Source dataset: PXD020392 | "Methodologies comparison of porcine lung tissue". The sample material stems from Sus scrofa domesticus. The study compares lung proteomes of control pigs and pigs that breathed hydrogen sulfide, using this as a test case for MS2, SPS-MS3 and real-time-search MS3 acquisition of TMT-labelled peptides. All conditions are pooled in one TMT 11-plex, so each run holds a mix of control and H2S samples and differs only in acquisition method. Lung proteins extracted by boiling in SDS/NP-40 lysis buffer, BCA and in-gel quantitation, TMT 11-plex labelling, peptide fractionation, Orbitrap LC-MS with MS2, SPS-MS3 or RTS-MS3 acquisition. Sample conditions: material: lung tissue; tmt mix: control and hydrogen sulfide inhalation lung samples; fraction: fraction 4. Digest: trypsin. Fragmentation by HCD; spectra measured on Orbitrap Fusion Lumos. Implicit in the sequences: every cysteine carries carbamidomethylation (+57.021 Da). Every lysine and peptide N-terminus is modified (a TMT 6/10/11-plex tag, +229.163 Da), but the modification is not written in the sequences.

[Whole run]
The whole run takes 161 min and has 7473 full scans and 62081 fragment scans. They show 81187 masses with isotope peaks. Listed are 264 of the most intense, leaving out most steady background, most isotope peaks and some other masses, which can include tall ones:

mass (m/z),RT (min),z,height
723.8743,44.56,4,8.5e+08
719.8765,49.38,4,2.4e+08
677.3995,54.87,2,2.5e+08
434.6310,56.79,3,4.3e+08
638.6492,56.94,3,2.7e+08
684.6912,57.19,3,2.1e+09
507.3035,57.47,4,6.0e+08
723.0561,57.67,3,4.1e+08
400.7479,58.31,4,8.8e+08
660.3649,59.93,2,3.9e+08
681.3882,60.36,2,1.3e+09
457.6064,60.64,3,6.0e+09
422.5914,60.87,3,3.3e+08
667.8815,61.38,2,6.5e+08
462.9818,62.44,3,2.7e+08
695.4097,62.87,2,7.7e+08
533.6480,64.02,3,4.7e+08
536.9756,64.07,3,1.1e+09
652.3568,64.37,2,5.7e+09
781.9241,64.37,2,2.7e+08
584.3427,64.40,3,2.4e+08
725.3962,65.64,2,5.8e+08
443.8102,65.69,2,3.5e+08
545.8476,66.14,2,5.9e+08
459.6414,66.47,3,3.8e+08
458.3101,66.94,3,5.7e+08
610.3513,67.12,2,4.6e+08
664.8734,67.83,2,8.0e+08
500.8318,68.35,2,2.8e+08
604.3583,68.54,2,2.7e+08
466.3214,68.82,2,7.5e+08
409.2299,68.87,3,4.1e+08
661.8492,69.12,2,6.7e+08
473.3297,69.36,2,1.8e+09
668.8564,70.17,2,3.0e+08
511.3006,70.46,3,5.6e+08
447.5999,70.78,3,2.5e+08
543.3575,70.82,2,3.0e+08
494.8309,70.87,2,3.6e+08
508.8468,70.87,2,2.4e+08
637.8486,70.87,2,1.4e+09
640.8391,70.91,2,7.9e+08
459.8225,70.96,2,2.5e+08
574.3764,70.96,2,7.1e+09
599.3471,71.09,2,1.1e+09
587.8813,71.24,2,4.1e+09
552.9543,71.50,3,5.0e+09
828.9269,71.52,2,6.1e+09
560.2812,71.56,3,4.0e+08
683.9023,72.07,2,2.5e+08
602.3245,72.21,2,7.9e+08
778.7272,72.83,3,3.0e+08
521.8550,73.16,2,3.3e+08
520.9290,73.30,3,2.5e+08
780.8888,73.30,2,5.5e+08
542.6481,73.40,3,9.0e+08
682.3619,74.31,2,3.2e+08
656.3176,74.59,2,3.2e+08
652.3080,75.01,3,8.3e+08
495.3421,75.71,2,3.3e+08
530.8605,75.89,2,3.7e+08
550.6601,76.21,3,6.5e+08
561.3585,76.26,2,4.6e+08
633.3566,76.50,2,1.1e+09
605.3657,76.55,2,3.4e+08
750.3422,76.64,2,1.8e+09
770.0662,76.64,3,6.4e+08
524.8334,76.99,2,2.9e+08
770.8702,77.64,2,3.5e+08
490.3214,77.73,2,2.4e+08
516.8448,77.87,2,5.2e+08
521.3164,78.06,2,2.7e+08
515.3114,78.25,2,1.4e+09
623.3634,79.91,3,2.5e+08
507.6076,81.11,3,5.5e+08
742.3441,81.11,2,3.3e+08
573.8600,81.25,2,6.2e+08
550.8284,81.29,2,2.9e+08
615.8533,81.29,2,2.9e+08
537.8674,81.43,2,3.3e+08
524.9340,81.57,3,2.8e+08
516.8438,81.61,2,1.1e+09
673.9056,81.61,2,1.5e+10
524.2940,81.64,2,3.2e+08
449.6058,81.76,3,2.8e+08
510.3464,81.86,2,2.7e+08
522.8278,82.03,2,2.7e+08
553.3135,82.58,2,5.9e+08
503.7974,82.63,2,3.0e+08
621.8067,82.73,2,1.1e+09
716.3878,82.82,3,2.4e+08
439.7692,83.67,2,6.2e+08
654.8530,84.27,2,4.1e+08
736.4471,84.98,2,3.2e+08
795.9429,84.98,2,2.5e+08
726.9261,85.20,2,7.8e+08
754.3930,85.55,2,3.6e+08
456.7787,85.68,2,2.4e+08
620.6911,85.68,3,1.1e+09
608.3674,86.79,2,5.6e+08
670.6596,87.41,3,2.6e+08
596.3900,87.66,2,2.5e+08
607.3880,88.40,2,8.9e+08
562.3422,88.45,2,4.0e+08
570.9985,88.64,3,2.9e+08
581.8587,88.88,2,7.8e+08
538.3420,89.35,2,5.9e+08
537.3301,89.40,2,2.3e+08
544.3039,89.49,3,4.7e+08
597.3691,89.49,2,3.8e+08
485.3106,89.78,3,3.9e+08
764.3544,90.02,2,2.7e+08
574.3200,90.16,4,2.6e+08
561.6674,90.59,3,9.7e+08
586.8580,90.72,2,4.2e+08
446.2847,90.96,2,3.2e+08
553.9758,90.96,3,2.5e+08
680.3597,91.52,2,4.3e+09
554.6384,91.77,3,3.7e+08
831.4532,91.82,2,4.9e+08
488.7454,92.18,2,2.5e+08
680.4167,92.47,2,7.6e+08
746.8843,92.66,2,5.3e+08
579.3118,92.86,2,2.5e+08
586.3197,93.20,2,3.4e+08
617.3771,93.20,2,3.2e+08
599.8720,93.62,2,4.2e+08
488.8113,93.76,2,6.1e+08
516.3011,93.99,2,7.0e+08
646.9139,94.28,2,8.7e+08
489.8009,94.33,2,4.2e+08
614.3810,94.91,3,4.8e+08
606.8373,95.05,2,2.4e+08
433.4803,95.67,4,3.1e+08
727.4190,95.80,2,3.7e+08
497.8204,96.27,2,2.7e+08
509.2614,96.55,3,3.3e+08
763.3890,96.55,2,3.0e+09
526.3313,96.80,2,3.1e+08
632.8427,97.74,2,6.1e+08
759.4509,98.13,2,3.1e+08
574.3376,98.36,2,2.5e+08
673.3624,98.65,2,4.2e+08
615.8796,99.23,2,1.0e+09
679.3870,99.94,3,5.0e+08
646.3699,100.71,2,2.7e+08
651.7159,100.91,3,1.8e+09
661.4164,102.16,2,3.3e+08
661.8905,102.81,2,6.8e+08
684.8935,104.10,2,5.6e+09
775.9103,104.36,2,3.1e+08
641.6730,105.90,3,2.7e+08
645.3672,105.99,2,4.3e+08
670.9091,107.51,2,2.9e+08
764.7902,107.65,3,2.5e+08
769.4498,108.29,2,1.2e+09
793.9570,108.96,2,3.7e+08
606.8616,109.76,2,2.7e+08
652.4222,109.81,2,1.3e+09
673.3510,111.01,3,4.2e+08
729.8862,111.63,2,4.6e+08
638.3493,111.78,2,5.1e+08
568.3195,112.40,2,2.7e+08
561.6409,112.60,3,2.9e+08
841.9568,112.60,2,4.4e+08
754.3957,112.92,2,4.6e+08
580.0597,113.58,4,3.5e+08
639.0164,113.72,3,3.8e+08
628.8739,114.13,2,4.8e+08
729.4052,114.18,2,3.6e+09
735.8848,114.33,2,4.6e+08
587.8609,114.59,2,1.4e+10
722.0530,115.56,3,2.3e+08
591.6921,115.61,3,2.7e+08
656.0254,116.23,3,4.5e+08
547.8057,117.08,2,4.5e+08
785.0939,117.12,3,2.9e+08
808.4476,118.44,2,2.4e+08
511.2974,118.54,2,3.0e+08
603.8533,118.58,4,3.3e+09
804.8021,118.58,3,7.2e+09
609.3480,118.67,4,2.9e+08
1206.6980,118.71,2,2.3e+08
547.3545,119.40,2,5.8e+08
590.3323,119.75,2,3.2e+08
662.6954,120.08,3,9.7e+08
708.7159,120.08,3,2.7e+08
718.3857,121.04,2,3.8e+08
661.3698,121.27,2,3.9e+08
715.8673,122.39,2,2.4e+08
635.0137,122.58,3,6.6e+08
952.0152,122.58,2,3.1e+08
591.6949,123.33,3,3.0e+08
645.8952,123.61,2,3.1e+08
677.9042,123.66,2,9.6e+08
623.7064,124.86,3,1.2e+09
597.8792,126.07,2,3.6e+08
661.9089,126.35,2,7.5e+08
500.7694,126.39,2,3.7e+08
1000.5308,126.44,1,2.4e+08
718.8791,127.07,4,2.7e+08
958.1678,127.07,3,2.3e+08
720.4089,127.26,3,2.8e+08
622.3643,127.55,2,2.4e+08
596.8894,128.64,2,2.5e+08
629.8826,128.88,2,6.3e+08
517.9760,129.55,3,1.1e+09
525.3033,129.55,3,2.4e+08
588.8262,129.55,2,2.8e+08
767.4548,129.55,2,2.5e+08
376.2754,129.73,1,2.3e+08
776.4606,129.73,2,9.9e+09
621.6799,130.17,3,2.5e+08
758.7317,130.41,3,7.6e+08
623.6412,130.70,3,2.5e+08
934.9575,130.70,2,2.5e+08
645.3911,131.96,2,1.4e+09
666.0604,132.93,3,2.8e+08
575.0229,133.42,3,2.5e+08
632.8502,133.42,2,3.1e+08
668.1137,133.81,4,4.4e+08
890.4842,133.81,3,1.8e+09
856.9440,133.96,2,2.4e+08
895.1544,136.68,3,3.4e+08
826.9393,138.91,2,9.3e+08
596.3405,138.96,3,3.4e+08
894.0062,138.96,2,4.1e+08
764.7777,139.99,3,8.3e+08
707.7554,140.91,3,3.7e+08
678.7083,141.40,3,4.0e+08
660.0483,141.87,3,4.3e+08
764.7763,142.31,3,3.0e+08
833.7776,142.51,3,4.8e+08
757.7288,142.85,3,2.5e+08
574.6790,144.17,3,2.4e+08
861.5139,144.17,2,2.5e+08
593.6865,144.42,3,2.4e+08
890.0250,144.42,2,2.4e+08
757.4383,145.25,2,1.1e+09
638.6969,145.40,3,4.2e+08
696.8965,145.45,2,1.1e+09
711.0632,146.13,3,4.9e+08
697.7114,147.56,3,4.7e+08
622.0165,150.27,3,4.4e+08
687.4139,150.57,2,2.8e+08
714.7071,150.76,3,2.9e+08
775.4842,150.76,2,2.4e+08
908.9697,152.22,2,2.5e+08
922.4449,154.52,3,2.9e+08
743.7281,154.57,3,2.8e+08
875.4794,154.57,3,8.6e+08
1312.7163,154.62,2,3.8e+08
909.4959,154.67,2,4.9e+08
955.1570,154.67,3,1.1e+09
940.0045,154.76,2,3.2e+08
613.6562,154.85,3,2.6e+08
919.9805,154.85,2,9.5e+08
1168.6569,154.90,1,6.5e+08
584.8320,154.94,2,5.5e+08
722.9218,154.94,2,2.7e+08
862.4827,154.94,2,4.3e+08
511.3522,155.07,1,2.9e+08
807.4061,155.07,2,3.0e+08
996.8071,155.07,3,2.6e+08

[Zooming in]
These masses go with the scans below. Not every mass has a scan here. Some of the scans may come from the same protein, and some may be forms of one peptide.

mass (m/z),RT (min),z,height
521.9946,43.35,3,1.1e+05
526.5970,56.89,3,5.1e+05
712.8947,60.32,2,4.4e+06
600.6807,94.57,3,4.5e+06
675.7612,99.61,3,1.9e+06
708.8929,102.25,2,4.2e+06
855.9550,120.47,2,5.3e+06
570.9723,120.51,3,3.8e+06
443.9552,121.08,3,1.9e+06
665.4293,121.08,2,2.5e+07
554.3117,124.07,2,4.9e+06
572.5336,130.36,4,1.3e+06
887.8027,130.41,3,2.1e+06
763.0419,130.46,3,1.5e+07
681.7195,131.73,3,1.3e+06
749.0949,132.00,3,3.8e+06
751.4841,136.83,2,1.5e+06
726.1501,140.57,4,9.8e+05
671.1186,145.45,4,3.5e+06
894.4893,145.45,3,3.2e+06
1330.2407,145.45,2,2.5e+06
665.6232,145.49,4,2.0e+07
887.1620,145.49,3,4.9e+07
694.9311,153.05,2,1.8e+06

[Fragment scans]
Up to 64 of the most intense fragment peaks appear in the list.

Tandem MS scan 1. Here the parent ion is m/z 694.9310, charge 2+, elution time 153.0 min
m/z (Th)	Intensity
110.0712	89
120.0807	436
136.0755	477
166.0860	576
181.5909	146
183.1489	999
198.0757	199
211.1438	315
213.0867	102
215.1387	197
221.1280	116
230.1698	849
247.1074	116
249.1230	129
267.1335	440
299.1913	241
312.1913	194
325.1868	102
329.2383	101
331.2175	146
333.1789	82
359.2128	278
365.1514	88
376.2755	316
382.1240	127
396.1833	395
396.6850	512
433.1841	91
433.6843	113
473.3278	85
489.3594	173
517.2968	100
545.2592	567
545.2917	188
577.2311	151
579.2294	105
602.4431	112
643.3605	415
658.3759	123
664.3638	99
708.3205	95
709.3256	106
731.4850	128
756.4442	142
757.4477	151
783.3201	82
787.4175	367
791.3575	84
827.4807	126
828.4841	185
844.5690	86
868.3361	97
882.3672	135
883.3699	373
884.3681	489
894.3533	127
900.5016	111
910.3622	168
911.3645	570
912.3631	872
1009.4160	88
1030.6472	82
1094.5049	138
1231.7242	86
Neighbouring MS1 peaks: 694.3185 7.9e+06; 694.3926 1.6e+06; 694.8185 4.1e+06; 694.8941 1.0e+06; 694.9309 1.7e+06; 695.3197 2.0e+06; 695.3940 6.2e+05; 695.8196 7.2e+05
Assigned peaks: 230.1698: intact tag | 787.4175: b4 | 376.2755: y1 | 359.2128: b1 | 545.2917: b2 | 489.3594: y2 | 331.2175: a1 | 731.4850: y4 | 658.3759: b3 | 602.4431: y3 | 900.5016: b5 | 517.2968: a2 | 844.5690: y5 | 1030.6472: y6
Possible identities: {"EWLEILK": 0.50, "EWIEILK": 0.40}
Protein: phosphatidylinositol-3,4,5-trisphosphate 5-phosphatase (A0A480JQ63)

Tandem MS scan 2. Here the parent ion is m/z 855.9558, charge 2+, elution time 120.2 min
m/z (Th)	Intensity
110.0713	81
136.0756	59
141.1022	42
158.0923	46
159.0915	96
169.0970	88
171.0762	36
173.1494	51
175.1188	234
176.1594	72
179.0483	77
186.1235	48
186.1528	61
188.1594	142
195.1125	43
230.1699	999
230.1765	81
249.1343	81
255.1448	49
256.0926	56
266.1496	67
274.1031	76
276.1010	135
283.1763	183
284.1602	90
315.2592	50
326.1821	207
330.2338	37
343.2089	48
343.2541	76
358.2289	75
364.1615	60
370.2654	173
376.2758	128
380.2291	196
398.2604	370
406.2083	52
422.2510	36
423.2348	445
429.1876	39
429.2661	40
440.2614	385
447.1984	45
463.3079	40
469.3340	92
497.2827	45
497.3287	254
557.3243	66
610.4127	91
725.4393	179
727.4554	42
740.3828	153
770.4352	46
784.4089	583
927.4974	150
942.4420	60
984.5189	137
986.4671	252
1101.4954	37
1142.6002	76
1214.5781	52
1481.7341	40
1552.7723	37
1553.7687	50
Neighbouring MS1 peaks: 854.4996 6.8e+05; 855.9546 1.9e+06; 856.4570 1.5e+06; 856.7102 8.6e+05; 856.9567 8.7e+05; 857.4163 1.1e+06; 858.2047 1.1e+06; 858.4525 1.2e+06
Assigned peaks: 230.1699: intact tag | 784.4089: y7 | 423.2348: y4-NH3 | 440.2614: y4 | 398.2604: b2 | 497.3287: b3 | 986.4671: y9 | 175.1188: y1 | 326.1821: y3-NH3 | 725.4393: b5 | 370.2654: a2 | 927.4974: b7 | 984.5189: b8 | 159.0915: imm W | 469.3340: a3 | 610.4127: b4 | 169.0970: internal PA | 266.1496: internal PPA | 1214.5781: y11 | 343.2089: y3 | 158.0923: y1-NH3 | 195.1125: internal PP | 141.1022: internal PA-CO | 1101.4954: y10 | 422.2510: y4-H2O
Possible identities: {"PAVLDSDGWTPPAR": 0.99}
Protein: E3 ubiquitin/ISG15 ligase TRIM25 (TRIM25, A0A8D0RB89)

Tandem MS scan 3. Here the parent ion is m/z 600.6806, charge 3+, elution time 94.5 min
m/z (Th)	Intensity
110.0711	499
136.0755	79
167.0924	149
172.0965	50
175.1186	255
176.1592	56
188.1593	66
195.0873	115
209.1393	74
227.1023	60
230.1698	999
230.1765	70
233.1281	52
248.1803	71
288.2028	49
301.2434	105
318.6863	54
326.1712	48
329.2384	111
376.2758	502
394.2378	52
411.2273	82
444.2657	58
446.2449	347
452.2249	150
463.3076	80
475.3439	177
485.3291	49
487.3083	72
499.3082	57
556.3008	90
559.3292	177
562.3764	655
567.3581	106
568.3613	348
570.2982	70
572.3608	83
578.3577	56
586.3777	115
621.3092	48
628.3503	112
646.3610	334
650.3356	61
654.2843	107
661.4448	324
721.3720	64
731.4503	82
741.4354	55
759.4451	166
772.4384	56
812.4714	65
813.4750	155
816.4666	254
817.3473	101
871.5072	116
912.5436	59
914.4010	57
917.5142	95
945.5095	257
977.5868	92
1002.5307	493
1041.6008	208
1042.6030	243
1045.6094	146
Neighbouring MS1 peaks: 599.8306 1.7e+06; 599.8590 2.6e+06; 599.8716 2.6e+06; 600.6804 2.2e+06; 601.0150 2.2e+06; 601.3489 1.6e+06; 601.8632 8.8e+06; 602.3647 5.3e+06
Assigned peaks: 230.1698: intact tag | 562.3764: y3 | 376.2758: y1 | 110.0711: imm H | 1002.5307: b8 | 446.2449: b2 | 646.3610: b4 | 661.4448: y4 | 945.5095: b7 | 816.4666: b6 | 559.3292: b3 | 475.3439: y2 | 759.4451: b5 | 167.0924: internal GH-CO | 195.0873: internal GH | 628.3503: b4-H2O | 917.5142: a7 | 731.4503: a5 | 570.2982: b9 2+ | 741.4354: b5-H2O
Possible identities: {"TDISLGEGHVSVK": 0.99}
Protein: AHNAK nucleoprotein (AHNAK, A0ABB5UP96)

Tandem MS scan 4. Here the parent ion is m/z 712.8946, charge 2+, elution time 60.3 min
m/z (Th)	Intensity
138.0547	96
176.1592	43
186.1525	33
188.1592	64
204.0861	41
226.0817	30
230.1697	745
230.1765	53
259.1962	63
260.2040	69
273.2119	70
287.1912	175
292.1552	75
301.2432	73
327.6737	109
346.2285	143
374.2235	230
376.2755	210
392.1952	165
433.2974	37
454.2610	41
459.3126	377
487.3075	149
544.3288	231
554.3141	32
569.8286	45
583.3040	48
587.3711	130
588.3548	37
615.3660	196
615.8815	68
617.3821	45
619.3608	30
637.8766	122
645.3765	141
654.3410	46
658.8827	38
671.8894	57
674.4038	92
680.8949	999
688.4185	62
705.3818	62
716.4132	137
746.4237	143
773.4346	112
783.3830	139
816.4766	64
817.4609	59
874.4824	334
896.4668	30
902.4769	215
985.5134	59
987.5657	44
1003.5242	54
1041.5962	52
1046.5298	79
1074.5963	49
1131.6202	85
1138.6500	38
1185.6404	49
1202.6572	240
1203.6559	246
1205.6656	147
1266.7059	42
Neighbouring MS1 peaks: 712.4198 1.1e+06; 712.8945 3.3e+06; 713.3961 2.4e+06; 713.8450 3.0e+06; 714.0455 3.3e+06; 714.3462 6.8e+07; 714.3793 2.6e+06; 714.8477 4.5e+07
Assigned peaks: 680.8949: p-CH4SO 2+ | 230.1697: intact tag | 459.3126: a3 | 874.4824: a8 | 544.3288: b4 | 374.2235: b2 | 902.4769: b8 | 376.2755: y1 | 615.3660: b5 | 287.1912: b1 | 487.3075: b3 | 346.2285: a2 | 746.4237: y5-CH4SO | 645.3765: y4-CH4SO | 716.4132: b6 | 587.3711: a5 | 773.4346: b7 | 259.1962: a1 | 688.4185: a6 | 817.4609: y6-CH4SO | 985.5134: b9-CH4SO | 1074.5963: y9-CH4SO | 987.5657: y8-CH4SO | 588.3548: y3-CH4SO
Possible identities: {"GSLGATGEM[Oxidation]K": 0.99}
Protein: AHNAK nucleoprotein (AHNAK, A0ABB5UP96)

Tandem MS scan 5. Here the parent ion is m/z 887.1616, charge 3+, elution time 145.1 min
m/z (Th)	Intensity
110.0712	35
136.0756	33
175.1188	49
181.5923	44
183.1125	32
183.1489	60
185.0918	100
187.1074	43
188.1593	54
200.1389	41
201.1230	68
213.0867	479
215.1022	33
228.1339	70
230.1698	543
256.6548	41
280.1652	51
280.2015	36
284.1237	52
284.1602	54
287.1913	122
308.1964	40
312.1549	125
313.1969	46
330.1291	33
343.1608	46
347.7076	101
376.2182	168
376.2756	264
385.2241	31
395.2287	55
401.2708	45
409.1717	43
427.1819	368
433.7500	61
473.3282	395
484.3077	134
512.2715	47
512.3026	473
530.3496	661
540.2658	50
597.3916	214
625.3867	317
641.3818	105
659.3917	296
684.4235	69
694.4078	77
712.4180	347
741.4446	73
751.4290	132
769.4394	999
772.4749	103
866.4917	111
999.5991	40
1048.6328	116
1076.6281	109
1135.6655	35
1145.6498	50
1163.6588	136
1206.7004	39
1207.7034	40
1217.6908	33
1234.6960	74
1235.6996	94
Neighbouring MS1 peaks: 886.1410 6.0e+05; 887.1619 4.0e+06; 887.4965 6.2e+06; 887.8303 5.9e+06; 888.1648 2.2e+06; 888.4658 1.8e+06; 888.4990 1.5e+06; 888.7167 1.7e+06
Assigned peaks: 769.4394: b6 | 530.3496: y3 | 230.1698: intact tag | 213.0867: internal PD | 512.3026: b3 | 473.3282: y2 | 427.1819: internal PDVD | 712.4180: b5 | 625.3867: b4 | 659.3917: y4 | 376.2756: y1 | 597.3916: a4 | 1163.6588: b10 | 484.3077: a3 | 751.4290: b6-H2O | 312.1549: internal PDV | 287.1913: b1 | 1048.6328: a9 | 866.4917: b7 | 1076.6281: b9 | 641.3818: y4-H2O | 772.4749: y5 | 185.0918: internal PD-CO | 1235.6996: b11 iso1 | 694.4078: b5-H2O | 1234.6960: b11 | 741.4446: a6 | 228.1339: internal LN | 684.4235: a5 | 201.1230: internal LS | 395.2287: internal PPIS | 284.1237: internal APD | 540.2658: internal PDVDL | 1145.6498: b10-H2O | 343.1608: internal DLN | 187.1074: internal DV-CO | 200.1389: internal LN-CO | 1207.7034: a11 iso1 | 999.5991: y7 | 308.1964: internal PPI | 1206.7004: a11 | 1135.6655: a10 | 215.1022: internal DV | 330.1291: internal DVD | 183.1125: internal LS-H2O
Possible identities: {"GPQLSGPPISAPDVDLNLEGPK": 0.99}
Protein: AHNAK nucleoprotein (AHNAK, A0ABB5UP96)

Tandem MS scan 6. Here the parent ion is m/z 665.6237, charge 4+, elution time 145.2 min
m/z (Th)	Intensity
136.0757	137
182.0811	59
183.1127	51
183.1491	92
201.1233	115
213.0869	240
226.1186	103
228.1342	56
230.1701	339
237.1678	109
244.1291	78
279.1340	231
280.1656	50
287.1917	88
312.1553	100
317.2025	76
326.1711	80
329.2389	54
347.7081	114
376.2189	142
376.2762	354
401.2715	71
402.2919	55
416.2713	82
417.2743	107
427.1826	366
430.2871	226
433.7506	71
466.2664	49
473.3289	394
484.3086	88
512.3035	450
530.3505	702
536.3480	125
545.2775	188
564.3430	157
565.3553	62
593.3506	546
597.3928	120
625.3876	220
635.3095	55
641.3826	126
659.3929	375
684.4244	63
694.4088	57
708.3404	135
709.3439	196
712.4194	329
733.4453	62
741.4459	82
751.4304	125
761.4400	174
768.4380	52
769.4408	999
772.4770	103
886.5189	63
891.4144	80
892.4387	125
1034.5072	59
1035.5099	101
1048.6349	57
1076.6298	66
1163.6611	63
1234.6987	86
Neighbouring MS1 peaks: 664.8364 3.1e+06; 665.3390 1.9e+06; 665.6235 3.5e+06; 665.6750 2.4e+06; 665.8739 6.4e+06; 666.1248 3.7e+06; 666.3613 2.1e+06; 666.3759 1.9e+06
The same neutral mass as scan 5, at another charge and at about the same time. The peaks in common include that scan's b9, b10, b11, y1, y2, y3, y4 and y5.
Assigned peaks: 769.4408: b6 | 530.3505: y3 | 512.3035: b3 | 473.3289: y2 | 659.3929: y4 | 427.1826: internal PDVD | 376.2762: y1 | 230.1701: intact tag | 712.4194: b5 | 213.0869: internal PD | 625.3876: b4 | 641.3826: y4-H2O | 751.4304: b6-H2O | 597.3928: a4 | 201.1233: internal LS | 237.1678: y2 2+ | 772.4770: y5 | 226.1186: internal PQ | 312.1553: internal PDV | 484.3086: a3 | 287.1917: b1 | 1234.6987: b11 | 741.4459: a6 | 1076.6298: b9 | 886.5189: y6 | 684.4244: a5 | 1163.6611: b10 | 1048.6349: a9 | 694.4088: b5-H2O | 228.1342: internal LN | 183.1127: internal LS-H2O | 466.2664: internal PPISA
Possible identities: {"GPQLSGPPISAPDVDLNLEGPK": 0.99}
Protein: AHNAK nucleoprotein (AHNAK, A0ABB5UP96)

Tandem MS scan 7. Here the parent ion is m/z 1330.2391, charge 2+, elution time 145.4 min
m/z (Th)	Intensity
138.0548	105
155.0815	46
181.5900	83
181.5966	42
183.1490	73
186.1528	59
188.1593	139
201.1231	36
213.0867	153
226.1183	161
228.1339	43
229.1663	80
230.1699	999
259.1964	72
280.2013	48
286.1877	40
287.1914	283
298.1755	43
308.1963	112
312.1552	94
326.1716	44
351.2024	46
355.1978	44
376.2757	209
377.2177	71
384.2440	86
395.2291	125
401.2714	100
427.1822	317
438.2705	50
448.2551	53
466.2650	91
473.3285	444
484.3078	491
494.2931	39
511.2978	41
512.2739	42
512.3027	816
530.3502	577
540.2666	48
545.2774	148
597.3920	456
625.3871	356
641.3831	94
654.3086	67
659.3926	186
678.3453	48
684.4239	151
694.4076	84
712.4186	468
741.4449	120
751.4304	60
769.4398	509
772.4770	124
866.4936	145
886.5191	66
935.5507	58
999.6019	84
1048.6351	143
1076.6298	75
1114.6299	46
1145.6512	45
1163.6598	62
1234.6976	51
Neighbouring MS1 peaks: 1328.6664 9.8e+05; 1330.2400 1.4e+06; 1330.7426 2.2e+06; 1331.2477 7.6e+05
Same neutral mass as scan 5, in a different charge state and at about the same time. Shared peaks include scan 5's b10, b11, y1, y2, y3, y4, y5 and y7.
Assigned peaks: 230.1699: intact tag | 512.3027: b3 | 530.3502: y3 | 769.4398: b6 | 484.3078: a3 | 712.4186: b5 | 597.3920: a4 | 473.3285: y2 | 625.3871: b4 | 427.1822: internal PDVD | 287.1914: b1 | 376.2757: y1 | 659.3926: y4 | 226.1183: internal PQ | 213.0867: internal PD | 684.4239: a5 | 866.4936: b7 | 1048.6351: a9 | 395.2291: internal PPIS | 772.4770: y5 | 741.4449: a6 | 308.1963: internal PPI | 641.3831: y4-H2O | 312.1552: internal PDV | 466.2650: internal PPISA | 384.2440: b2 | 694.4076: b5-H2O | 999.6019: y7 | 1076.6298: b9 | 259.1964: a1 | 654.3086: internal PDVDLN | 886.5191: y6 | 1163.6598: b10 | 751.4304: b6-H2O | 1234.6976: b11 | 540.2666: internal PDVDL | 1114.6299: y8 | 155.0815: internal GP | 1145.6512: b10-H2O | 355.1978: internal LSGP | 298.1755: internal PIS | 228.1339: internal LN | 494.2931: b3-H2O | 201.1231: internal LS
Possible identities: {"GPQLSGPPISAPDVDLNLEGPK": 0.99}
Protein: AHNAK nucleoprotein (AHNAK, A0ABB5UP96)

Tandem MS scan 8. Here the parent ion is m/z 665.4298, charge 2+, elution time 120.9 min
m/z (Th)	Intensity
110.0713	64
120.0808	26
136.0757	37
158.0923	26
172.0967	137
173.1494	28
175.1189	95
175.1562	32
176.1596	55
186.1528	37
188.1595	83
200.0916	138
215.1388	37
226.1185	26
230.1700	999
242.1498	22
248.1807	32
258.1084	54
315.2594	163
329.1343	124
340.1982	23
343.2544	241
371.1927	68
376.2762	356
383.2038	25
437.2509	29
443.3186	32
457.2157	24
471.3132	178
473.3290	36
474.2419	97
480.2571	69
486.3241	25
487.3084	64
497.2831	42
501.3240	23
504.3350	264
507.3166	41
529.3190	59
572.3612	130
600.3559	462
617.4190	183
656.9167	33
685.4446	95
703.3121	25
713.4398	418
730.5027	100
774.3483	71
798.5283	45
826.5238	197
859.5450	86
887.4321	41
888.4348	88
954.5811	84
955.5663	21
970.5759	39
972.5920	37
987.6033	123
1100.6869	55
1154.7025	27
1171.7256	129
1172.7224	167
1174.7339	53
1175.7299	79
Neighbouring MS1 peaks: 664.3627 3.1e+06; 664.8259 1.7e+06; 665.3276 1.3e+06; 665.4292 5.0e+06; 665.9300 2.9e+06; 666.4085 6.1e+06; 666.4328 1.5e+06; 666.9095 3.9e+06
Assigned peaks: 230.1700: intact tag | 600.3559: b3 | 713.4398: b4 | 376.2762: y1 | 504.3350: y2 | 343.2544: b1 | 826.5238: b5 | 617.4190: y3 | 471.3132: b2 | 315.2594: a1 | 572.3612: a3 | 987.6033: y6 | 730.5027: y4 | 685.4446: a4 | 859.5450: y5 | 954.5811: b6 | 371.1927: internal QEL | 487.3084: y2-NH3 | 258.1084: internal QE | 798.5283: a5 | 970.5759: y6-NH3 | 656.9167: p-NH3 2+ | 443.3186: a2 | 486.3241: y2-H2O | 242.1498: internal IQ
Possible identities: {"LQELIQK": 0.90}

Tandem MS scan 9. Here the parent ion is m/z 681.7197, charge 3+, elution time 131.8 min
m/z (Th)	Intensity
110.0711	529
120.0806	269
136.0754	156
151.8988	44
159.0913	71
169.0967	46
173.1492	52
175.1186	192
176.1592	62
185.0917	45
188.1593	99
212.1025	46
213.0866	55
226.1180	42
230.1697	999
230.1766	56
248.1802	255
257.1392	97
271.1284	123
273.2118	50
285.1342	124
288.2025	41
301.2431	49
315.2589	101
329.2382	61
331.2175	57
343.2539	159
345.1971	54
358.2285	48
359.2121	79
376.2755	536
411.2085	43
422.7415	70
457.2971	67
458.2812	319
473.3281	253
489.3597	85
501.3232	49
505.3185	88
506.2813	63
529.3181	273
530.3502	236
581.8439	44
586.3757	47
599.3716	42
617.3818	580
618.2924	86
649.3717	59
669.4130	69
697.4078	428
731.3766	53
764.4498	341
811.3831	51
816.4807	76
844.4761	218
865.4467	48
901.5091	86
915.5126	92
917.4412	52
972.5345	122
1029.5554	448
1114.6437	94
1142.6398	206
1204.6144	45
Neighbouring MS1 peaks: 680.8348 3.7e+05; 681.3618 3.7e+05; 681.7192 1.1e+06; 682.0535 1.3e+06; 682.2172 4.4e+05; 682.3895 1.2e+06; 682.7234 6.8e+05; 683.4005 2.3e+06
Assigned peaks: 230.1697: intact tag | 617.3818: y4 | 376.2755: y1 | 110.0711: imm H | 1029.5554: b9 | 697.4078: b5 | 764.4498: y5 | 458.2812: b2 | 529.3181: b3 | 120.0806: imm F | 473.3281: y2 | 530.3502: y3 | 844.4761: b6 | 1142.6398: b10 | 343.2539: b1 | 285.1342: internal HF | 972.5345: b8 | 315.2589: a1 | 257.1392: internal HF-CO | 1114.6437: a10 | 915.5126: b7 | 901.5091: y6 | 816.4807: a6 | 669.4130: a5 | 501.3232: a3 | 169.0967: internal AP | 599.3716: y4-H2O
Possible identities: {"LDAPAFAGGLHFSGPK": 0.99}
Protein: AHNAK nucleoprotein (AHNAK, A0ABB5UP96)

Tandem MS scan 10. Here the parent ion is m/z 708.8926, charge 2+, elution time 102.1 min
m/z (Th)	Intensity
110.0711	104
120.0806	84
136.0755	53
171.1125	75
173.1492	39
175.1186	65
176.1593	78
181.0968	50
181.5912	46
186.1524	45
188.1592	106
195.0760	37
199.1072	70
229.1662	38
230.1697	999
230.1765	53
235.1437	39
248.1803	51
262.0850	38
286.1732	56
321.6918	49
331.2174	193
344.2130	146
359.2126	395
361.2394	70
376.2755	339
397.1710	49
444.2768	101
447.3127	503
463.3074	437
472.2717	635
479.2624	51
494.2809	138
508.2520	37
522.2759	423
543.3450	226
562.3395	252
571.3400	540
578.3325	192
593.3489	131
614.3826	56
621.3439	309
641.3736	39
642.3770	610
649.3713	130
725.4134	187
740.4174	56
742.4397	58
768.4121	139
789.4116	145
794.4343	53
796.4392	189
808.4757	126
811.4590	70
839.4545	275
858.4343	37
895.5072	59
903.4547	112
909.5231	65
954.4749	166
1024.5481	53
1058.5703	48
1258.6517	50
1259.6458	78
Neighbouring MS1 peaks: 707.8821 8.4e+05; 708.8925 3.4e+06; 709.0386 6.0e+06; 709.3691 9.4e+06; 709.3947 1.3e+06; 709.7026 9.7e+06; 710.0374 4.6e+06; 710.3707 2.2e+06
Assigned peaks: 230.1697: intact tag | 463.3074: y2 | 522.2759: b2 | 359.2126: b1 | 376.2755: y1 | 621.3439: b3 | 839.4545: b5 | 331.2174: a1 | 578.3325: y3 | 796.4392: y5 | 954.4749: b6 | 768.4121: b4 | 494.2809: a2 | 593.3489: a3 | 649.3713: y4 | 120.0806: imm F | 811.4590: a5 | 895.5072: y6 | 740.4174: a4 | 136.0755: imm Y | 1058.5703: y7
Possible identities: {"EYVFADSK": 0.99}
Protein: phosphatidylinositol-3,4,5-trisphosphate 5-phosphatase (A0A480JQ63)

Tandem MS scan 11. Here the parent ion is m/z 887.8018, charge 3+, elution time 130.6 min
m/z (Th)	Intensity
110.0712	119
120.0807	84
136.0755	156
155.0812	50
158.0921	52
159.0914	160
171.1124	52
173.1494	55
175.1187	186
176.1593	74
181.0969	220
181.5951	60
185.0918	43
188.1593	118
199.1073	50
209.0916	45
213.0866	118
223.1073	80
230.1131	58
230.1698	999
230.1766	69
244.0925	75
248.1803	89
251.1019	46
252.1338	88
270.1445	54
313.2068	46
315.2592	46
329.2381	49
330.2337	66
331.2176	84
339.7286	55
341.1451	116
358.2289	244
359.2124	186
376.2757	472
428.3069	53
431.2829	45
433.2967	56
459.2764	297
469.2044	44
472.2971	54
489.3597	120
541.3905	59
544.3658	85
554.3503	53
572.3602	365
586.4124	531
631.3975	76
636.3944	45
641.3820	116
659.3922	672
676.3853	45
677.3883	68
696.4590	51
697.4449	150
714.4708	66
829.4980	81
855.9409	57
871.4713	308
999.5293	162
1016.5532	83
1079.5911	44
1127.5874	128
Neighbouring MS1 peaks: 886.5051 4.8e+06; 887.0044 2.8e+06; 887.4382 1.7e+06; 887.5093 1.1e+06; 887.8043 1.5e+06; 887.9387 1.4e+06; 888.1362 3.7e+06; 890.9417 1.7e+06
Assigned peaks: 230.1698: intact tag | 659.3922: b4 | 586.4124: y3 | 376.2757: y1 | 572.3602: b3 | 871.4713: b6 | 459.2764: b2 | 358.2289: b1 | 181.0969: internal PT-H2O | 999.5293: b7 | 159.0914: imm W | 136.0755: imm Y | 697.4449: y4-NH3 | 1127.5874: b8 | 489.3597: y2 | 213.0866: internal PD | 341.1451: internal PDQ | 641.3820: b4-H2O | 252.1338: internal PTA-H2O | 544.3658: a3 | 829.4980: y5 | 223.1073: internal SY-CO | 631.3975: a4 | 244.0925: internal DQ | 330.2337: a1 | 714.4708: y4 | 270.1445: internal PTA | 554.3503: b3-H2O | 171.1124: internal PT-CO | 696.4590: y4-H2O | 199.1073: internal PT | 251.1019: internal SY | 431.2829: a2 | 469.2044: internal PDQQ | 1079.5911: y7 | 185.0918: internal SP
Possible identities: {"QTLSPDQQPTAWSYDQPLK": 0.99}
Protein: phosphatidylinositol-3,4,5-trisphosphate 5-phosphatase (A0A480JQ63)

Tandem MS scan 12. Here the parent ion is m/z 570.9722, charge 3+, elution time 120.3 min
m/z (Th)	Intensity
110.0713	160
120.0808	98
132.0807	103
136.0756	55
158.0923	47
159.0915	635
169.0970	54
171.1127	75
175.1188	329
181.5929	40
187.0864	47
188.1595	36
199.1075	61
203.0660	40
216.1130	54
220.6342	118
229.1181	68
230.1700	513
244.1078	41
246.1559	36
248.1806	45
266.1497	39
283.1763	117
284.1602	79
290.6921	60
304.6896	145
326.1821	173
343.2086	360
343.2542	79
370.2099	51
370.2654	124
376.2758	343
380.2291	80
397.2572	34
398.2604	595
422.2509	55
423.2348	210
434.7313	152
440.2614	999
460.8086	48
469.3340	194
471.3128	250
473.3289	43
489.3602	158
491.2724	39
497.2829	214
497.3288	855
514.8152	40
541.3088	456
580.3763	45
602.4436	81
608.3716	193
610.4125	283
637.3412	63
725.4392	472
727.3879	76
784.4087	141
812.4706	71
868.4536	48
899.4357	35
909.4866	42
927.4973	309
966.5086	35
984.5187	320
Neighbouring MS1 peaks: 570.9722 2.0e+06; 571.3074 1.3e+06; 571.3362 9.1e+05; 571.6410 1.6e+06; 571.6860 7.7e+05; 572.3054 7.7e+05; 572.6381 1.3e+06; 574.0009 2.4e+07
Same neutral mass as scan 2, in a different charge state and at about the same time. The peaks in common include scan 2's b4, b5, b7, b8, y1, y3, y4 and y7.
Assigned peaks: 440.2614: y4 | 497.3288: b3 | 159.0915: imm W | 398.2604: b2 | 230.1700: intact tag | 725.4392: b5 | 541.3088: y5 | 343.2086: y3 | 175.1188: y1 | 984.5187: b8 | 927.4973: b7 | 610.4125: b4 | 423.2348: y4-NH3 | 469.3340: a3 | 326.1821: y3-NH3 | 784.4087: y7 | 370.2654: a2 | 220.6342: y4 2+ | 727.3879: y6 | 171.1127: internal AV | 812.4706: b6 | 229.1181: internal LD | 199.1075: internal TP | 422.2509: y4-H2O | 216.1130: internal GW-CO | 169.0970: internal PA | 158.0923: y1-NH3 | 909.4866: b7-H2O | 244.1078: internal GW | 203.0660: internal DS | 266.1497: internal PPA | 246.1559: y2 | 899.4357: y8 | 966.5086: b8-H2O
Possible identities: {"PAVLDSDGWTPPAR": 0.99}
Protein: E3 ubiquitin/ISG15 ligase TRIM25 (TRIM25, A0A8D0RB89)

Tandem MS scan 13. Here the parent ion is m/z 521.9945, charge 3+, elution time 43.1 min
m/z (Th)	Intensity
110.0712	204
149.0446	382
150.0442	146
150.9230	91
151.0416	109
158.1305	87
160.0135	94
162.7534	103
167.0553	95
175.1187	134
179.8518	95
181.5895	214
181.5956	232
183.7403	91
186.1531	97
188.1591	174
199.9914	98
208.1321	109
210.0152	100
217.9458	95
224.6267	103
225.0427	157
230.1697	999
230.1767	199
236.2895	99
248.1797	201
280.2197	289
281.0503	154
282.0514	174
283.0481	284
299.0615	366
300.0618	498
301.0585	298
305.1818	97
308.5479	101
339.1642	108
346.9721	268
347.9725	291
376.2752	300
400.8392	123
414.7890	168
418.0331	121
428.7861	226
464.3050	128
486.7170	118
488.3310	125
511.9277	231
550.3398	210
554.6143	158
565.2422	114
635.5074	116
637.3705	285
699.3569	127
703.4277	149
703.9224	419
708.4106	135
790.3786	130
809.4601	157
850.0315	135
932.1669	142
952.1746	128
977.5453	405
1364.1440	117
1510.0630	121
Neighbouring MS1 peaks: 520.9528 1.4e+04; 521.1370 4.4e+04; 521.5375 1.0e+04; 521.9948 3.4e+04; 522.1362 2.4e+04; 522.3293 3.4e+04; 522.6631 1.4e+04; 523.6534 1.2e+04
Assigned peaks: 230.1697: intact tag | 977.5453: y8 | 376.2752: y1 | 637.3705: y4 | 428.7861: b4 2+ | 550.3398: y3 | 809.4601: y6 | 708.4106: y5 | 464.3050: b5 2+
Possible identities: {"KPATASSSK": 0.99}
Protein: E3 ubiquitin/ISG15 ligase TRIM25 (TRIM25, A0A8D0RB89)

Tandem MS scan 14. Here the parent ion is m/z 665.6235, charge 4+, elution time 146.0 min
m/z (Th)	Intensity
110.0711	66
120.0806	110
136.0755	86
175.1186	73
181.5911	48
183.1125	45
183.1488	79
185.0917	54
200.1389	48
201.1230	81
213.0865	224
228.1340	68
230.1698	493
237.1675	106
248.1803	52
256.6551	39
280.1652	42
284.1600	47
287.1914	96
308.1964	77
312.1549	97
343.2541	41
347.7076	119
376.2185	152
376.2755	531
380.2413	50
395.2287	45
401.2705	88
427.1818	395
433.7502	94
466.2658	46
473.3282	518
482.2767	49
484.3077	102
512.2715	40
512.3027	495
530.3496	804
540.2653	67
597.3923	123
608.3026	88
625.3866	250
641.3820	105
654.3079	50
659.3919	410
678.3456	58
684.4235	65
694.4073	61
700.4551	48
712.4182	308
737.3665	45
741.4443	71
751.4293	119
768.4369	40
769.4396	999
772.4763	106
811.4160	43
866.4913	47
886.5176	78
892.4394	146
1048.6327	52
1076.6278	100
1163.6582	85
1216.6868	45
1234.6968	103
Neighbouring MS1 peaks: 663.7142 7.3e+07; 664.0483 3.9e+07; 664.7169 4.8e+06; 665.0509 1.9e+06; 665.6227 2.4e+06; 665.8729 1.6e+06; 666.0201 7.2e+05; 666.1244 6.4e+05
The same precursor as scan 6. Shared peaks include that scan's b11, y1, y2, y2 2+, y3, y4, y5 and y6.
Assigned peaks: 769.4396: b6 | 530.3496: y3 | 376.2755: y1 | 473.3282: y2 | 512.3027: b3 | 230.1698: intact tag | 659.3919: y4 | 427.1818: internal PDVD | 712.4182: b5 | 625.3866: b4 | 213.0865: internal PD | 597.3923: a4 | 751.4293: b6-H2O | 772.4763: y5 | 237.1675: y2 2+ | 641.3820: y4-H2O | 1234.6968: b11 | 484.3077: a3 | 1076.6278: b9 | 312.1549: internal PDV | 287.1914: b1 | 1163.6582: b10 | 201.1230: internal LS | 886.5176: y6 | 308.1964: internal PPI | 741.4443: a6 | 228.1340: internal LN | 540.2653: internal PDVDL | 684.4235: a5 | 694.4073: b5-H2O | 185.0917: internal PD-CO | 1048.6327: a9 | 654.3079: internal PDVDLN | 200.1389: internal LN-CO | 866.4913: b7 | 466.2658: internal PPISA | 395.2287: internal PPIS | 1216.6868: b11-H2O | 183.1125: internal LS-H2O
Possible identities: {"GPQLSGPPISAPDVDLNLEGPK": 0.99}
Protein: AHNAK nucleoprotein (AHNAK, A0ABB5UP96)

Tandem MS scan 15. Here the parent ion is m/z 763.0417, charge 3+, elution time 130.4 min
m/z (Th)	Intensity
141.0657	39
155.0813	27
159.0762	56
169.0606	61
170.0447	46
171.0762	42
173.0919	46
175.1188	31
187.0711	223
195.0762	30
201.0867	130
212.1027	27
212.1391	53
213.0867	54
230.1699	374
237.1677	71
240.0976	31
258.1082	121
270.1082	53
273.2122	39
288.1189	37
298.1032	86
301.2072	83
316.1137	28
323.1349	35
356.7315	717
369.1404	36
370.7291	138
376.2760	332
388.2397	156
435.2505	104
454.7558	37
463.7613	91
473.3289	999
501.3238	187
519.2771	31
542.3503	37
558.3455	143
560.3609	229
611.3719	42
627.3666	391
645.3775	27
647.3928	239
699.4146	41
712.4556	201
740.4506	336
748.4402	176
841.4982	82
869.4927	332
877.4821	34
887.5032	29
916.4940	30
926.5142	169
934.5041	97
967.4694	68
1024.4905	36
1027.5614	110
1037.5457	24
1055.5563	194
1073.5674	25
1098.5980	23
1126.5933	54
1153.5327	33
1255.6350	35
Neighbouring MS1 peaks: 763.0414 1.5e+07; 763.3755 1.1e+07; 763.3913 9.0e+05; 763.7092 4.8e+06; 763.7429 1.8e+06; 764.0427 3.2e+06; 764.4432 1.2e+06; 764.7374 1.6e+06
Assigned peaks: 473.3289: y2 | 627.3666: b5-H3PO4 | 230.1699: intact tag | 740.4506: b6-H3PO4 | 376.2760: y1 | 869.4927: b7-H3PO4 | 647.3928: y4 | 560.3609: y3 | 187.0711: internal EG | 1055.5563: b9-H3PO4 | 501.3238: b3 | 748.4402: y5 | 926.5142: b8-H3PO4 | 388.2397: b2 | 558.3455: b4 | 201.0867: internal EA | 258.1082: internal GEA | 934.5041: y7 | 298.1032: internal EGE-H2O | 301.2072: b1 | 237.1677: y2 2+ | 967.4694: b7 | 169.0606: internal EG-H2O | 159.0762: internal EG-CO | 1126.5933: b10-H3PO4 | 270.1082: internal GET-H2O | 173.0919: internal EA-CO | 273.2122: a1 | 288.1189: internal GET | 542.3503: y3-H2O | 1024.4905: b8 | 1255.6350: b11-H3PO4 | 877.4821: y6 | 1153.5327: b9 | 240.0976: internal GEA-H2O | 916.4940: y7-H2O | 316.1137: internal EGE
Possible identities: {"ASLGS[Phospho]LEGEAEGETSSPK": 0.95}
Protein: AHNAK nucleoprotein (AHNAK, A0ABB5UP96)

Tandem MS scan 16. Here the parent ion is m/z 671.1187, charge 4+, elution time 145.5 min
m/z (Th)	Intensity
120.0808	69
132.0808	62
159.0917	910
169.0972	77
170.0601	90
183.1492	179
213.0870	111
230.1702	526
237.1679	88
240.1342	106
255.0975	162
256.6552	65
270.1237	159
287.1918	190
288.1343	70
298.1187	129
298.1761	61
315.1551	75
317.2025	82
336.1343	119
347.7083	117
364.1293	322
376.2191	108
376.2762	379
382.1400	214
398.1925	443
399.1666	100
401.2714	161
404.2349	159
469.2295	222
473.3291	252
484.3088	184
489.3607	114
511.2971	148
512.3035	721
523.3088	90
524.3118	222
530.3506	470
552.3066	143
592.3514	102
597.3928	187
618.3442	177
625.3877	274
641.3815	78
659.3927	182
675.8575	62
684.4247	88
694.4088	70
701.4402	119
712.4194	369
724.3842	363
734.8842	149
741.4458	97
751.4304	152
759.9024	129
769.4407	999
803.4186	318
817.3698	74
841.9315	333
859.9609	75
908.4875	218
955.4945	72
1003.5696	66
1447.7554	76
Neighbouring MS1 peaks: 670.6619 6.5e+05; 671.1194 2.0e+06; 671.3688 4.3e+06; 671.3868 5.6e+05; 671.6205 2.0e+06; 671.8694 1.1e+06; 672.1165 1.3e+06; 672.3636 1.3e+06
Compared with scan 6, the neutral mass is about 21.98 Da heavier. Recurring here: scan 6's b4, b5, b6, y1, y2, y2 2+, y3 and y4.
Assigned peaks: 769.4407: b6 | 512.3035: b3 | 230.1702: intact tag | 530.3506: y3 | 376.2762: y1 | 712.4194: b5 | 724.3842: y11 2+ | 803.4186: y13 2+ | 625.3877: b4 | 473.3291: y2 | 908.4875: y15 2+ | 287.1918: b1 | 597.3928: a4 | 484.3088: a3 | 659.3927: y4 | 618.3442: y9 2+ | 751.4304: b6-H2O | 759.9024: y12 2+ | 213.0870: internal PD | 741.4458: a6 | 684.4247: a5 | 237.1679: y2 2+ | 641.3815: y4-H2O | 169.0972: internal AP | 1447.7554: y11 | 859.9609: y14 2+ | 694.4088: b5-H2O | 675.8575: y10 2+ | 298.1761: internal PIS
Possible identities: {"GPQLSGPPISAPDVDLNLEGPK plus a sodium ion in place of a proton (+21.982 Da), site not determined": 0.90}
Protein: AHNAK nucleoprotein (AHNAK, A0ABB5UP96)

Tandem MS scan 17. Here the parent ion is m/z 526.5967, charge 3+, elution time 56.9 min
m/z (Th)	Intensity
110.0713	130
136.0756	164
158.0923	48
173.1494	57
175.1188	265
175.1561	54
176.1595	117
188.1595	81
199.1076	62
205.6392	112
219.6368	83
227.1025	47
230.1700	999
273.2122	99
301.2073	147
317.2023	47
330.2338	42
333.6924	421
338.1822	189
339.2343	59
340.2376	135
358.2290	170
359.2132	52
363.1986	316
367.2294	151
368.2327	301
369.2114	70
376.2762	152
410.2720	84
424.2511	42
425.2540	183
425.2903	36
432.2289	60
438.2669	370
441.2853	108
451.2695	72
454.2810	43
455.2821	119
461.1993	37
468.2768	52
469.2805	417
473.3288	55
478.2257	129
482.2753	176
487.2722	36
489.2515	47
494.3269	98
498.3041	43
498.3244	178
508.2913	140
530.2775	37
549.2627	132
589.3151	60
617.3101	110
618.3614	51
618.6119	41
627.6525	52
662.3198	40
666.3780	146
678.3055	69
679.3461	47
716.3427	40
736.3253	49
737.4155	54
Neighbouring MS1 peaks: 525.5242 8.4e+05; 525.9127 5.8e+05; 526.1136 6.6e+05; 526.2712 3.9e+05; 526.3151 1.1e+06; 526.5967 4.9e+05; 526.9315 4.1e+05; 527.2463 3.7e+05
Assigned peaks: 230.1700: intact tag | 333.6924: b4 2+ | 438.2669: b2 | 363.1986: y3 | 175.1188: y1 | 136.0756: imm Y | 301.2073: b1 | 666.3780: b4 | 549.2627: y5 | 110.0713: imm H | 478.2257: y4 | 273.2122: a1 | 410.2720: a2 | 219.6368: b2 2+ | 369.2114: b5 2+ | 678.3055: y6 | 737.4155: b5 | 158.0923: y1-NH3 | 461.1993: y4-NH3
Possible identities: {"AHIDAYEAN[Deamidated]STR": 0.99}
Protein: E3 ubiquitin/ISG15 ligase TRIM25 (TRIM25, A0A8D0RB89)

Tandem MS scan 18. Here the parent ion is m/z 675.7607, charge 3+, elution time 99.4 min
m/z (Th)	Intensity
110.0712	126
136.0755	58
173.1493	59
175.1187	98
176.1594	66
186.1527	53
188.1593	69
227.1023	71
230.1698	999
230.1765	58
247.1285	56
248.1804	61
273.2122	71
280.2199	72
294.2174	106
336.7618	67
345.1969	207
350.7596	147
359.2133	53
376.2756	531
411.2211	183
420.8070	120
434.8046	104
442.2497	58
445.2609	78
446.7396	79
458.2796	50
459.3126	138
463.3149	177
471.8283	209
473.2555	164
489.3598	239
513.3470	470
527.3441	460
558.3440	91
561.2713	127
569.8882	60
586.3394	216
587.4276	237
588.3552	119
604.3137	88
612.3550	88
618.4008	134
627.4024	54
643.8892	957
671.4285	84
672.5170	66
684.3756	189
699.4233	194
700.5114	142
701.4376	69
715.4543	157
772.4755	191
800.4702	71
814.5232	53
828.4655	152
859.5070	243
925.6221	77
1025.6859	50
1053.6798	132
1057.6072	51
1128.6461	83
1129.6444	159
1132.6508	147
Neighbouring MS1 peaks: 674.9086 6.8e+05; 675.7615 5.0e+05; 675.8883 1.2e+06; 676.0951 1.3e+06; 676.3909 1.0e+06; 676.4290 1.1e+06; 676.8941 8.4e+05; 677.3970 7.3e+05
Assigned peaks: 230.1698: intact tag | 376.2756: y1 | 527.3441: b6 2+ | 859.5070: y6 | 489.3598: y2 | 587.4276: b1 | 772.4755: y5 | 463.3149: b5 2+ | 715.4543: y4 | 350.7596: b2 2+ | 700.5114: b2 | 618.4008: y3 | 1053.6798: b6 | 294.2174: b1 2+ | 434.8046: b4 2+ | 925.6221: b5 | 672.5170: a2 | 627.4024: b8 2+ | 1025.6859: a6
Possible identities: {"KLPAGQISGPEIK": 0.99}
Protein: AHNAK nucleoprotein (AHNAK, A0ABB5UP96)

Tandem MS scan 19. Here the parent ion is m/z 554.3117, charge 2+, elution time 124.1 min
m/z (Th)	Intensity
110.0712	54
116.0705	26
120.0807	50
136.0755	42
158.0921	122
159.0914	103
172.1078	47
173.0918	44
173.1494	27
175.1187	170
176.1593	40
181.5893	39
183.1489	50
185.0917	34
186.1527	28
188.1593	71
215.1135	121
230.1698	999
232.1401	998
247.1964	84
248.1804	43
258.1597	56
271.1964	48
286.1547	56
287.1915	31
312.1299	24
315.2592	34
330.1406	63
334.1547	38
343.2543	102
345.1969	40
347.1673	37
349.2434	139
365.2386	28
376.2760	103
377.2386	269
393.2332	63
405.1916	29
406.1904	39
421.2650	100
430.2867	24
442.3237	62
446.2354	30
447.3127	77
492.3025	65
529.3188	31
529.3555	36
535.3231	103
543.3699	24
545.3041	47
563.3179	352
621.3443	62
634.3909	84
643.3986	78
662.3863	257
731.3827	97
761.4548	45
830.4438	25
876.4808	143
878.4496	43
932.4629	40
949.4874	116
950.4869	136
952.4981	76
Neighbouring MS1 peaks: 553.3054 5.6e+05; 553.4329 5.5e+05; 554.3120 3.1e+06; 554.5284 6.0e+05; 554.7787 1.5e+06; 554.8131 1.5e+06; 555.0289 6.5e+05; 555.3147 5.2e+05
Assigned peaks: 230.1698: intact tag | 232.1401: y2 | 563.3179: b2 | 377.2386: b1 | 662.3863: b3 | 175.1187: y1 | 876.4808: b5 | 349.2434: a1 | 158.0921: y1-NH3 | 215.1135: y2-NH3 | 535.3231: a2 | 159.0914: imm W | 731.3827: y6 | 634.3909: a3 | 330.1406: y3-NH3 | 258.1597: internal WV-CO | 286.1547: internal WV | 120.0807: imm F | 545.3041: y5 | 761.4548: b4 | 347.1673: y3 | 446.2354: y4
Possible identities: {"FWVVDGR": 0.99}
Protein: PLD phosphodiesterase domain-containing protein (A0A8D0QW18)

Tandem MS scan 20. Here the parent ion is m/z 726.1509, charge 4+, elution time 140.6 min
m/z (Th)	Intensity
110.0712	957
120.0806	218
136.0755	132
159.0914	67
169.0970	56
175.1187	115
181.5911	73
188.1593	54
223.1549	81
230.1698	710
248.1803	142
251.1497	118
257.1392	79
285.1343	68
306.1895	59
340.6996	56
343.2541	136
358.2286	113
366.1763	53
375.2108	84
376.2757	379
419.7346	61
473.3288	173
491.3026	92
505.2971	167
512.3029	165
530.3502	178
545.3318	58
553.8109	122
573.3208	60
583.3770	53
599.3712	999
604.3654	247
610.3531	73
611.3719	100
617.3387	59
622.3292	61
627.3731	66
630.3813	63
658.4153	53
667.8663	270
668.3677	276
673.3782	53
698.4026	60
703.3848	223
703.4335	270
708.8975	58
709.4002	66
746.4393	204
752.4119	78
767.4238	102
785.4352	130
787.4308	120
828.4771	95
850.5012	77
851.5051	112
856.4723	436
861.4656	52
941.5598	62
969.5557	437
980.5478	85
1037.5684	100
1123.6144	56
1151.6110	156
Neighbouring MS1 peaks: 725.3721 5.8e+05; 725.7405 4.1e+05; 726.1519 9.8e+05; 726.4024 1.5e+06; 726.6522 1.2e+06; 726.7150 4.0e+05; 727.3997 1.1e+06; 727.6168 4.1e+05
Relative to scan 9, this peptide measures about 858.44 Da heavier. Shared peaks include that scan's y1, y2 and y3.
Assigned peaks: 599.3712: y4 | 110.0712: imm H | 230.1698: intact tag | 969.5557: b8 | 856.4723: b7 | 376.2757: y1 | 668.3677: b11 2+ iso1 | 667.8663: b11 2+ | 703.3848: b12 2+ | 120.0806: imm F | 746.4393: y5 | 530.3502: y3 | 473.3288: y2 | 512.3029: b3 | 785.4352: b6 | 553.8109: b9 2+ | 787.4308: b14 2+ | 251.1497: internal LH | 767.4238: b6-H2O | 611.3719: b4 | 828.4771: a7 | 223.1549: internal LH-CO | 257.1392: internal HF-CO | 610.3531: b10 2+ | 285.1343: internal HF | 941.5598: a8 | 698.4026: b5 | 169.0970: internal AP | 366.1763: internal HLD | 583.3770: a4
Possible identities: {"GPQVSSALHLDAPAFAGGLHFS[Dehydrated]GPK": 0.90}
Protein: AHNAK nucleoprotein (AHNAK, A0ABB5UP96)

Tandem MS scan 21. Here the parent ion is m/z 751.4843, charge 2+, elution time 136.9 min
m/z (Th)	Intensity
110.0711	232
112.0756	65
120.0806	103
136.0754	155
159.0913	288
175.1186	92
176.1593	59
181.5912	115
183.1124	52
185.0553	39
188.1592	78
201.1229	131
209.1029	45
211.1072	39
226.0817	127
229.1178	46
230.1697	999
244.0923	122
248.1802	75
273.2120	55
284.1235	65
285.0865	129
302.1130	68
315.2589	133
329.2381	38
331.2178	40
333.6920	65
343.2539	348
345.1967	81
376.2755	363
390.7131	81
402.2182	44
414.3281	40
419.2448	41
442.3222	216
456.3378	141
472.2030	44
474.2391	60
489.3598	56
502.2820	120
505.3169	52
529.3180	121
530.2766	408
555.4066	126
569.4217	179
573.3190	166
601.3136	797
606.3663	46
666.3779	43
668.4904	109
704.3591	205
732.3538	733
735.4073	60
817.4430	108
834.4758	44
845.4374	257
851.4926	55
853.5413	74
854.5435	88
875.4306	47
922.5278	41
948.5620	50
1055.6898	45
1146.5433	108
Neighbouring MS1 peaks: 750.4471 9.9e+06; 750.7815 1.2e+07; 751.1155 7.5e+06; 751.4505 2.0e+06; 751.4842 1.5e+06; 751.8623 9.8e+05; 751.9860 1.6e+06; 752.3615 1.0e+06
Assigned peaks: 230.1697: intact tag | 376.2755: y1 | 343.2539: b1 | 442.3222: b2 | 315.2589: a1 | 555.4066: b3 | 668.4904: b4 | 817.4430: y5-NH3 | 735.4073: y4 | 505.3169: y2 | 606.3663: y3 | 834.4758: y5 | 414.3281: a2
Possible identities: {"LVILVETEK": 0.99}
Protein: phosphatidylinositol-3,4,5-trisphosphate 5-phosphatase (A0A480JQ63)

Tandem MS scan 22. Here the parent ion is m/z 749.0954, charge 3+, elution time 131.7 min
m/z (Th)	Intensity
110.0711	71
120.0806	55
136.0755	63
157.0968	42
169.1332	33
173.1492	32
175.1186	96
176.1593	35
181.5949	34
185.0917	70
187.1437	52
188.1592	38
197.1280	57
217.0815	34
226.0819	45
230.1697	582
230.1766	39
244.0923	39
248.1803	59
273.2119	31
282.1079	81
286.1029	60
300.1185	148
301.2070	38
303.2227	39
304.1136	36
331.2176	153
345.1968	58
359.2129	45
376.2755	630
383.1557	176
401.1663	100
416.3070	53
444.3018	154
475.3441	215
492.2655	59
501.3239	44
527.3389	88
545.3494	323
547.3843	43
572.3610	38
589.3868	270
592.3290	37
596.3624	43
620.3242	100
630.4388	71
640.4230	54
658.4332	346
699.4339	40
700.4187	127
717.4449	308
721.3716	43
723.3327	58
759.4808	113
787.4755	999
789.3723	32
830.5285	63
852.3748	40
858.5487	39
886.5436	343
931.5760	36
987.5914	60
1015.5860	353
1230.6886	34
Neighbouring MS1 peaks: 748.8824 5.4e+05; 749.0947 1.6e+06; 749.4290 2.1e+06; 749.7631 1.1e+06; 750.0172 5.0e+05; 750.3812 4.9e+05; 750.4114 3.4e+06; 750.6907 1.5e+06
Assigned peaks: 787.4755: b5 | 376.2755: y1 | 230.1697: intact tag | 1015.5860: b7 | 658.4332: b4 | 886.5436: b6 | 545.3494: b3 | 589.3868: y3 | 475.3441: y2 | 444.3018: b2 | 331.2176: b1 | 700.4187: y4-H2O | 759.4808: a5 | 527.3389: b3-H2O | 630.4388: a4 | 185.0917: internal PS | 987.5914: a7 | 640.4230: b4-H2O | 416.3070: a2 | 226.0819: internal EN-H2O | 157.0968: internal PS-CO | 303.2227: a1 | 244.0923: internal EN | 858.5487: a6 | 572.3610: y3-NH3 | 1230.6886: y9
Possible identities: {"TITLEVEPSNTIENVK": 0.99}
Protein: a variant or close relative of Polyubiquitin-C (UBC, P0CG68)

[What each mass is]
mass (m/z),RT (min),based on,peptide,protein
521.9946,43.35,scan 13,KPATASSSK,TRIM25
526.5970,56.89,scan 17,AHIDAYEAN[Deamidated]STR,TRIM25
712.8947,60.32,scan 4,GSLGATGEM[Oxidation]K,AHNAK
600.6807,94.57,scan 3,TDISLGEGHVSVK,AHNAK
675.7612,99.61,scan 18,KLPAGQISGPEIK,AHNAK
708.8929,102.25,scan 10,EYVFADSK,"phosphatidylinositol-3,4,5-trisphosphate 5-phosphatase (A0A480JQ63)"
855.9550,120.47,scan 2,PAVLDSDGWTPPAR,TRIM25
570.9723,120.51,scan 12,PAVLDSDGWTPPAR,TRIM25
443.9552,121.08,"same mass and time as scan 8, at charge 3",LQELIQK,-
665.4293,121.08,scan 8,LQELIQK,-
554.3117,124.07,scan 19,FWVVDGR,PLD phosphodiesterase domain-containing protein (A0A8D0QW18)
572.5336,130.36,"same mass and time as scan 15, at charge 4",ASLGS[Phospho]LEGEAEGETSSPK,AHNAK
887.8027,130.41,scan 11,QTLSPDQQPTAWSYDQPLK,"phosphatidylinositol-3,4,5-trisphosphate 5-phosphatase (A0A480JQ63)"
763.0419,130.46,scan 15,ASLGS[Phospho]LEGEAEGETSSPK,AHNAK
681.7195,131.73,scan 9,LDAPAFAGGLHFSGPK,AHNAK
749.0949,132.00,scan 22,TITLEVEPSNTIENVK,a variant or close relative of UBC
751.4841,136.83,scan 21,LVILVETEK,"phosphatidylinositol-3,4,5-trisphosphate 5-phosphatase (A0A480JQ63)"
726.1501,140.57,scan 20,GPQVSSALHLDAPAFAGGLHFS[Dehydrated]GPK,AHNAK
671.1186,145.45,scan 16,GPQLSGPPISAPDVDLNLEGPK + a sodium ion in place of a proton (+21.982 Da) (site open),AHNAK
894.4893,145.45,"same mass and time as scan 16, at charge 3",GPQLSGPPISAPDVDLNLEGPK with a sodium ion in place of a proton (+21.982 Da); the site is not settled,AHNAK
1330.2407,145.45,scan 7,GPQLSGPPISAPDVDLNLEGPK,AHNAK
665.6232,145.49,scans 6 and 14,GPQLSGPPISAPDVDLNLEGPK,AHNAK
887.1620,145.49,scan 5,GPQLSGPPISAPDVDLNLEGPK,AHNAK
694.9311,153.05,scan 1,EWLEILK (I or L uncertain),"phosphatidylinositol-3,4,5-trisphosphate 5-phosphatase (A0A480JQ63)"

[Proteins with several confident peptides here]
- Scans 1, 10, 11 and 21: 4 peptides of phosphatidylinositol-3,4,5-trisphosphate 5-phosphatase (A0A480JQ63). These scans cover residues 356-364, 371-378, 459-465 and 925-943 of its 1199 residues.
- Scans 2, 12, 13 and 17: 3 peptides of E3 ubiquitin/ISG15 ligase TRIM25 (TRIM25, A0A8D0RB89). These scans cover residues 84-97, 252-263 and 398-406 of its 647 residues.
- Scans 3, 4, 5, 6, 7, 9, 14, 15, 16, 18 and 20: 7 peptides of AHNAK nucleoprotein (AHNAK, A0ABB5UP96). These scans cover residues 5680-5701, 5704-5713, 5754-5766, 5821-5833, 5841-5865 and 5986-6003 of its 6127 residues.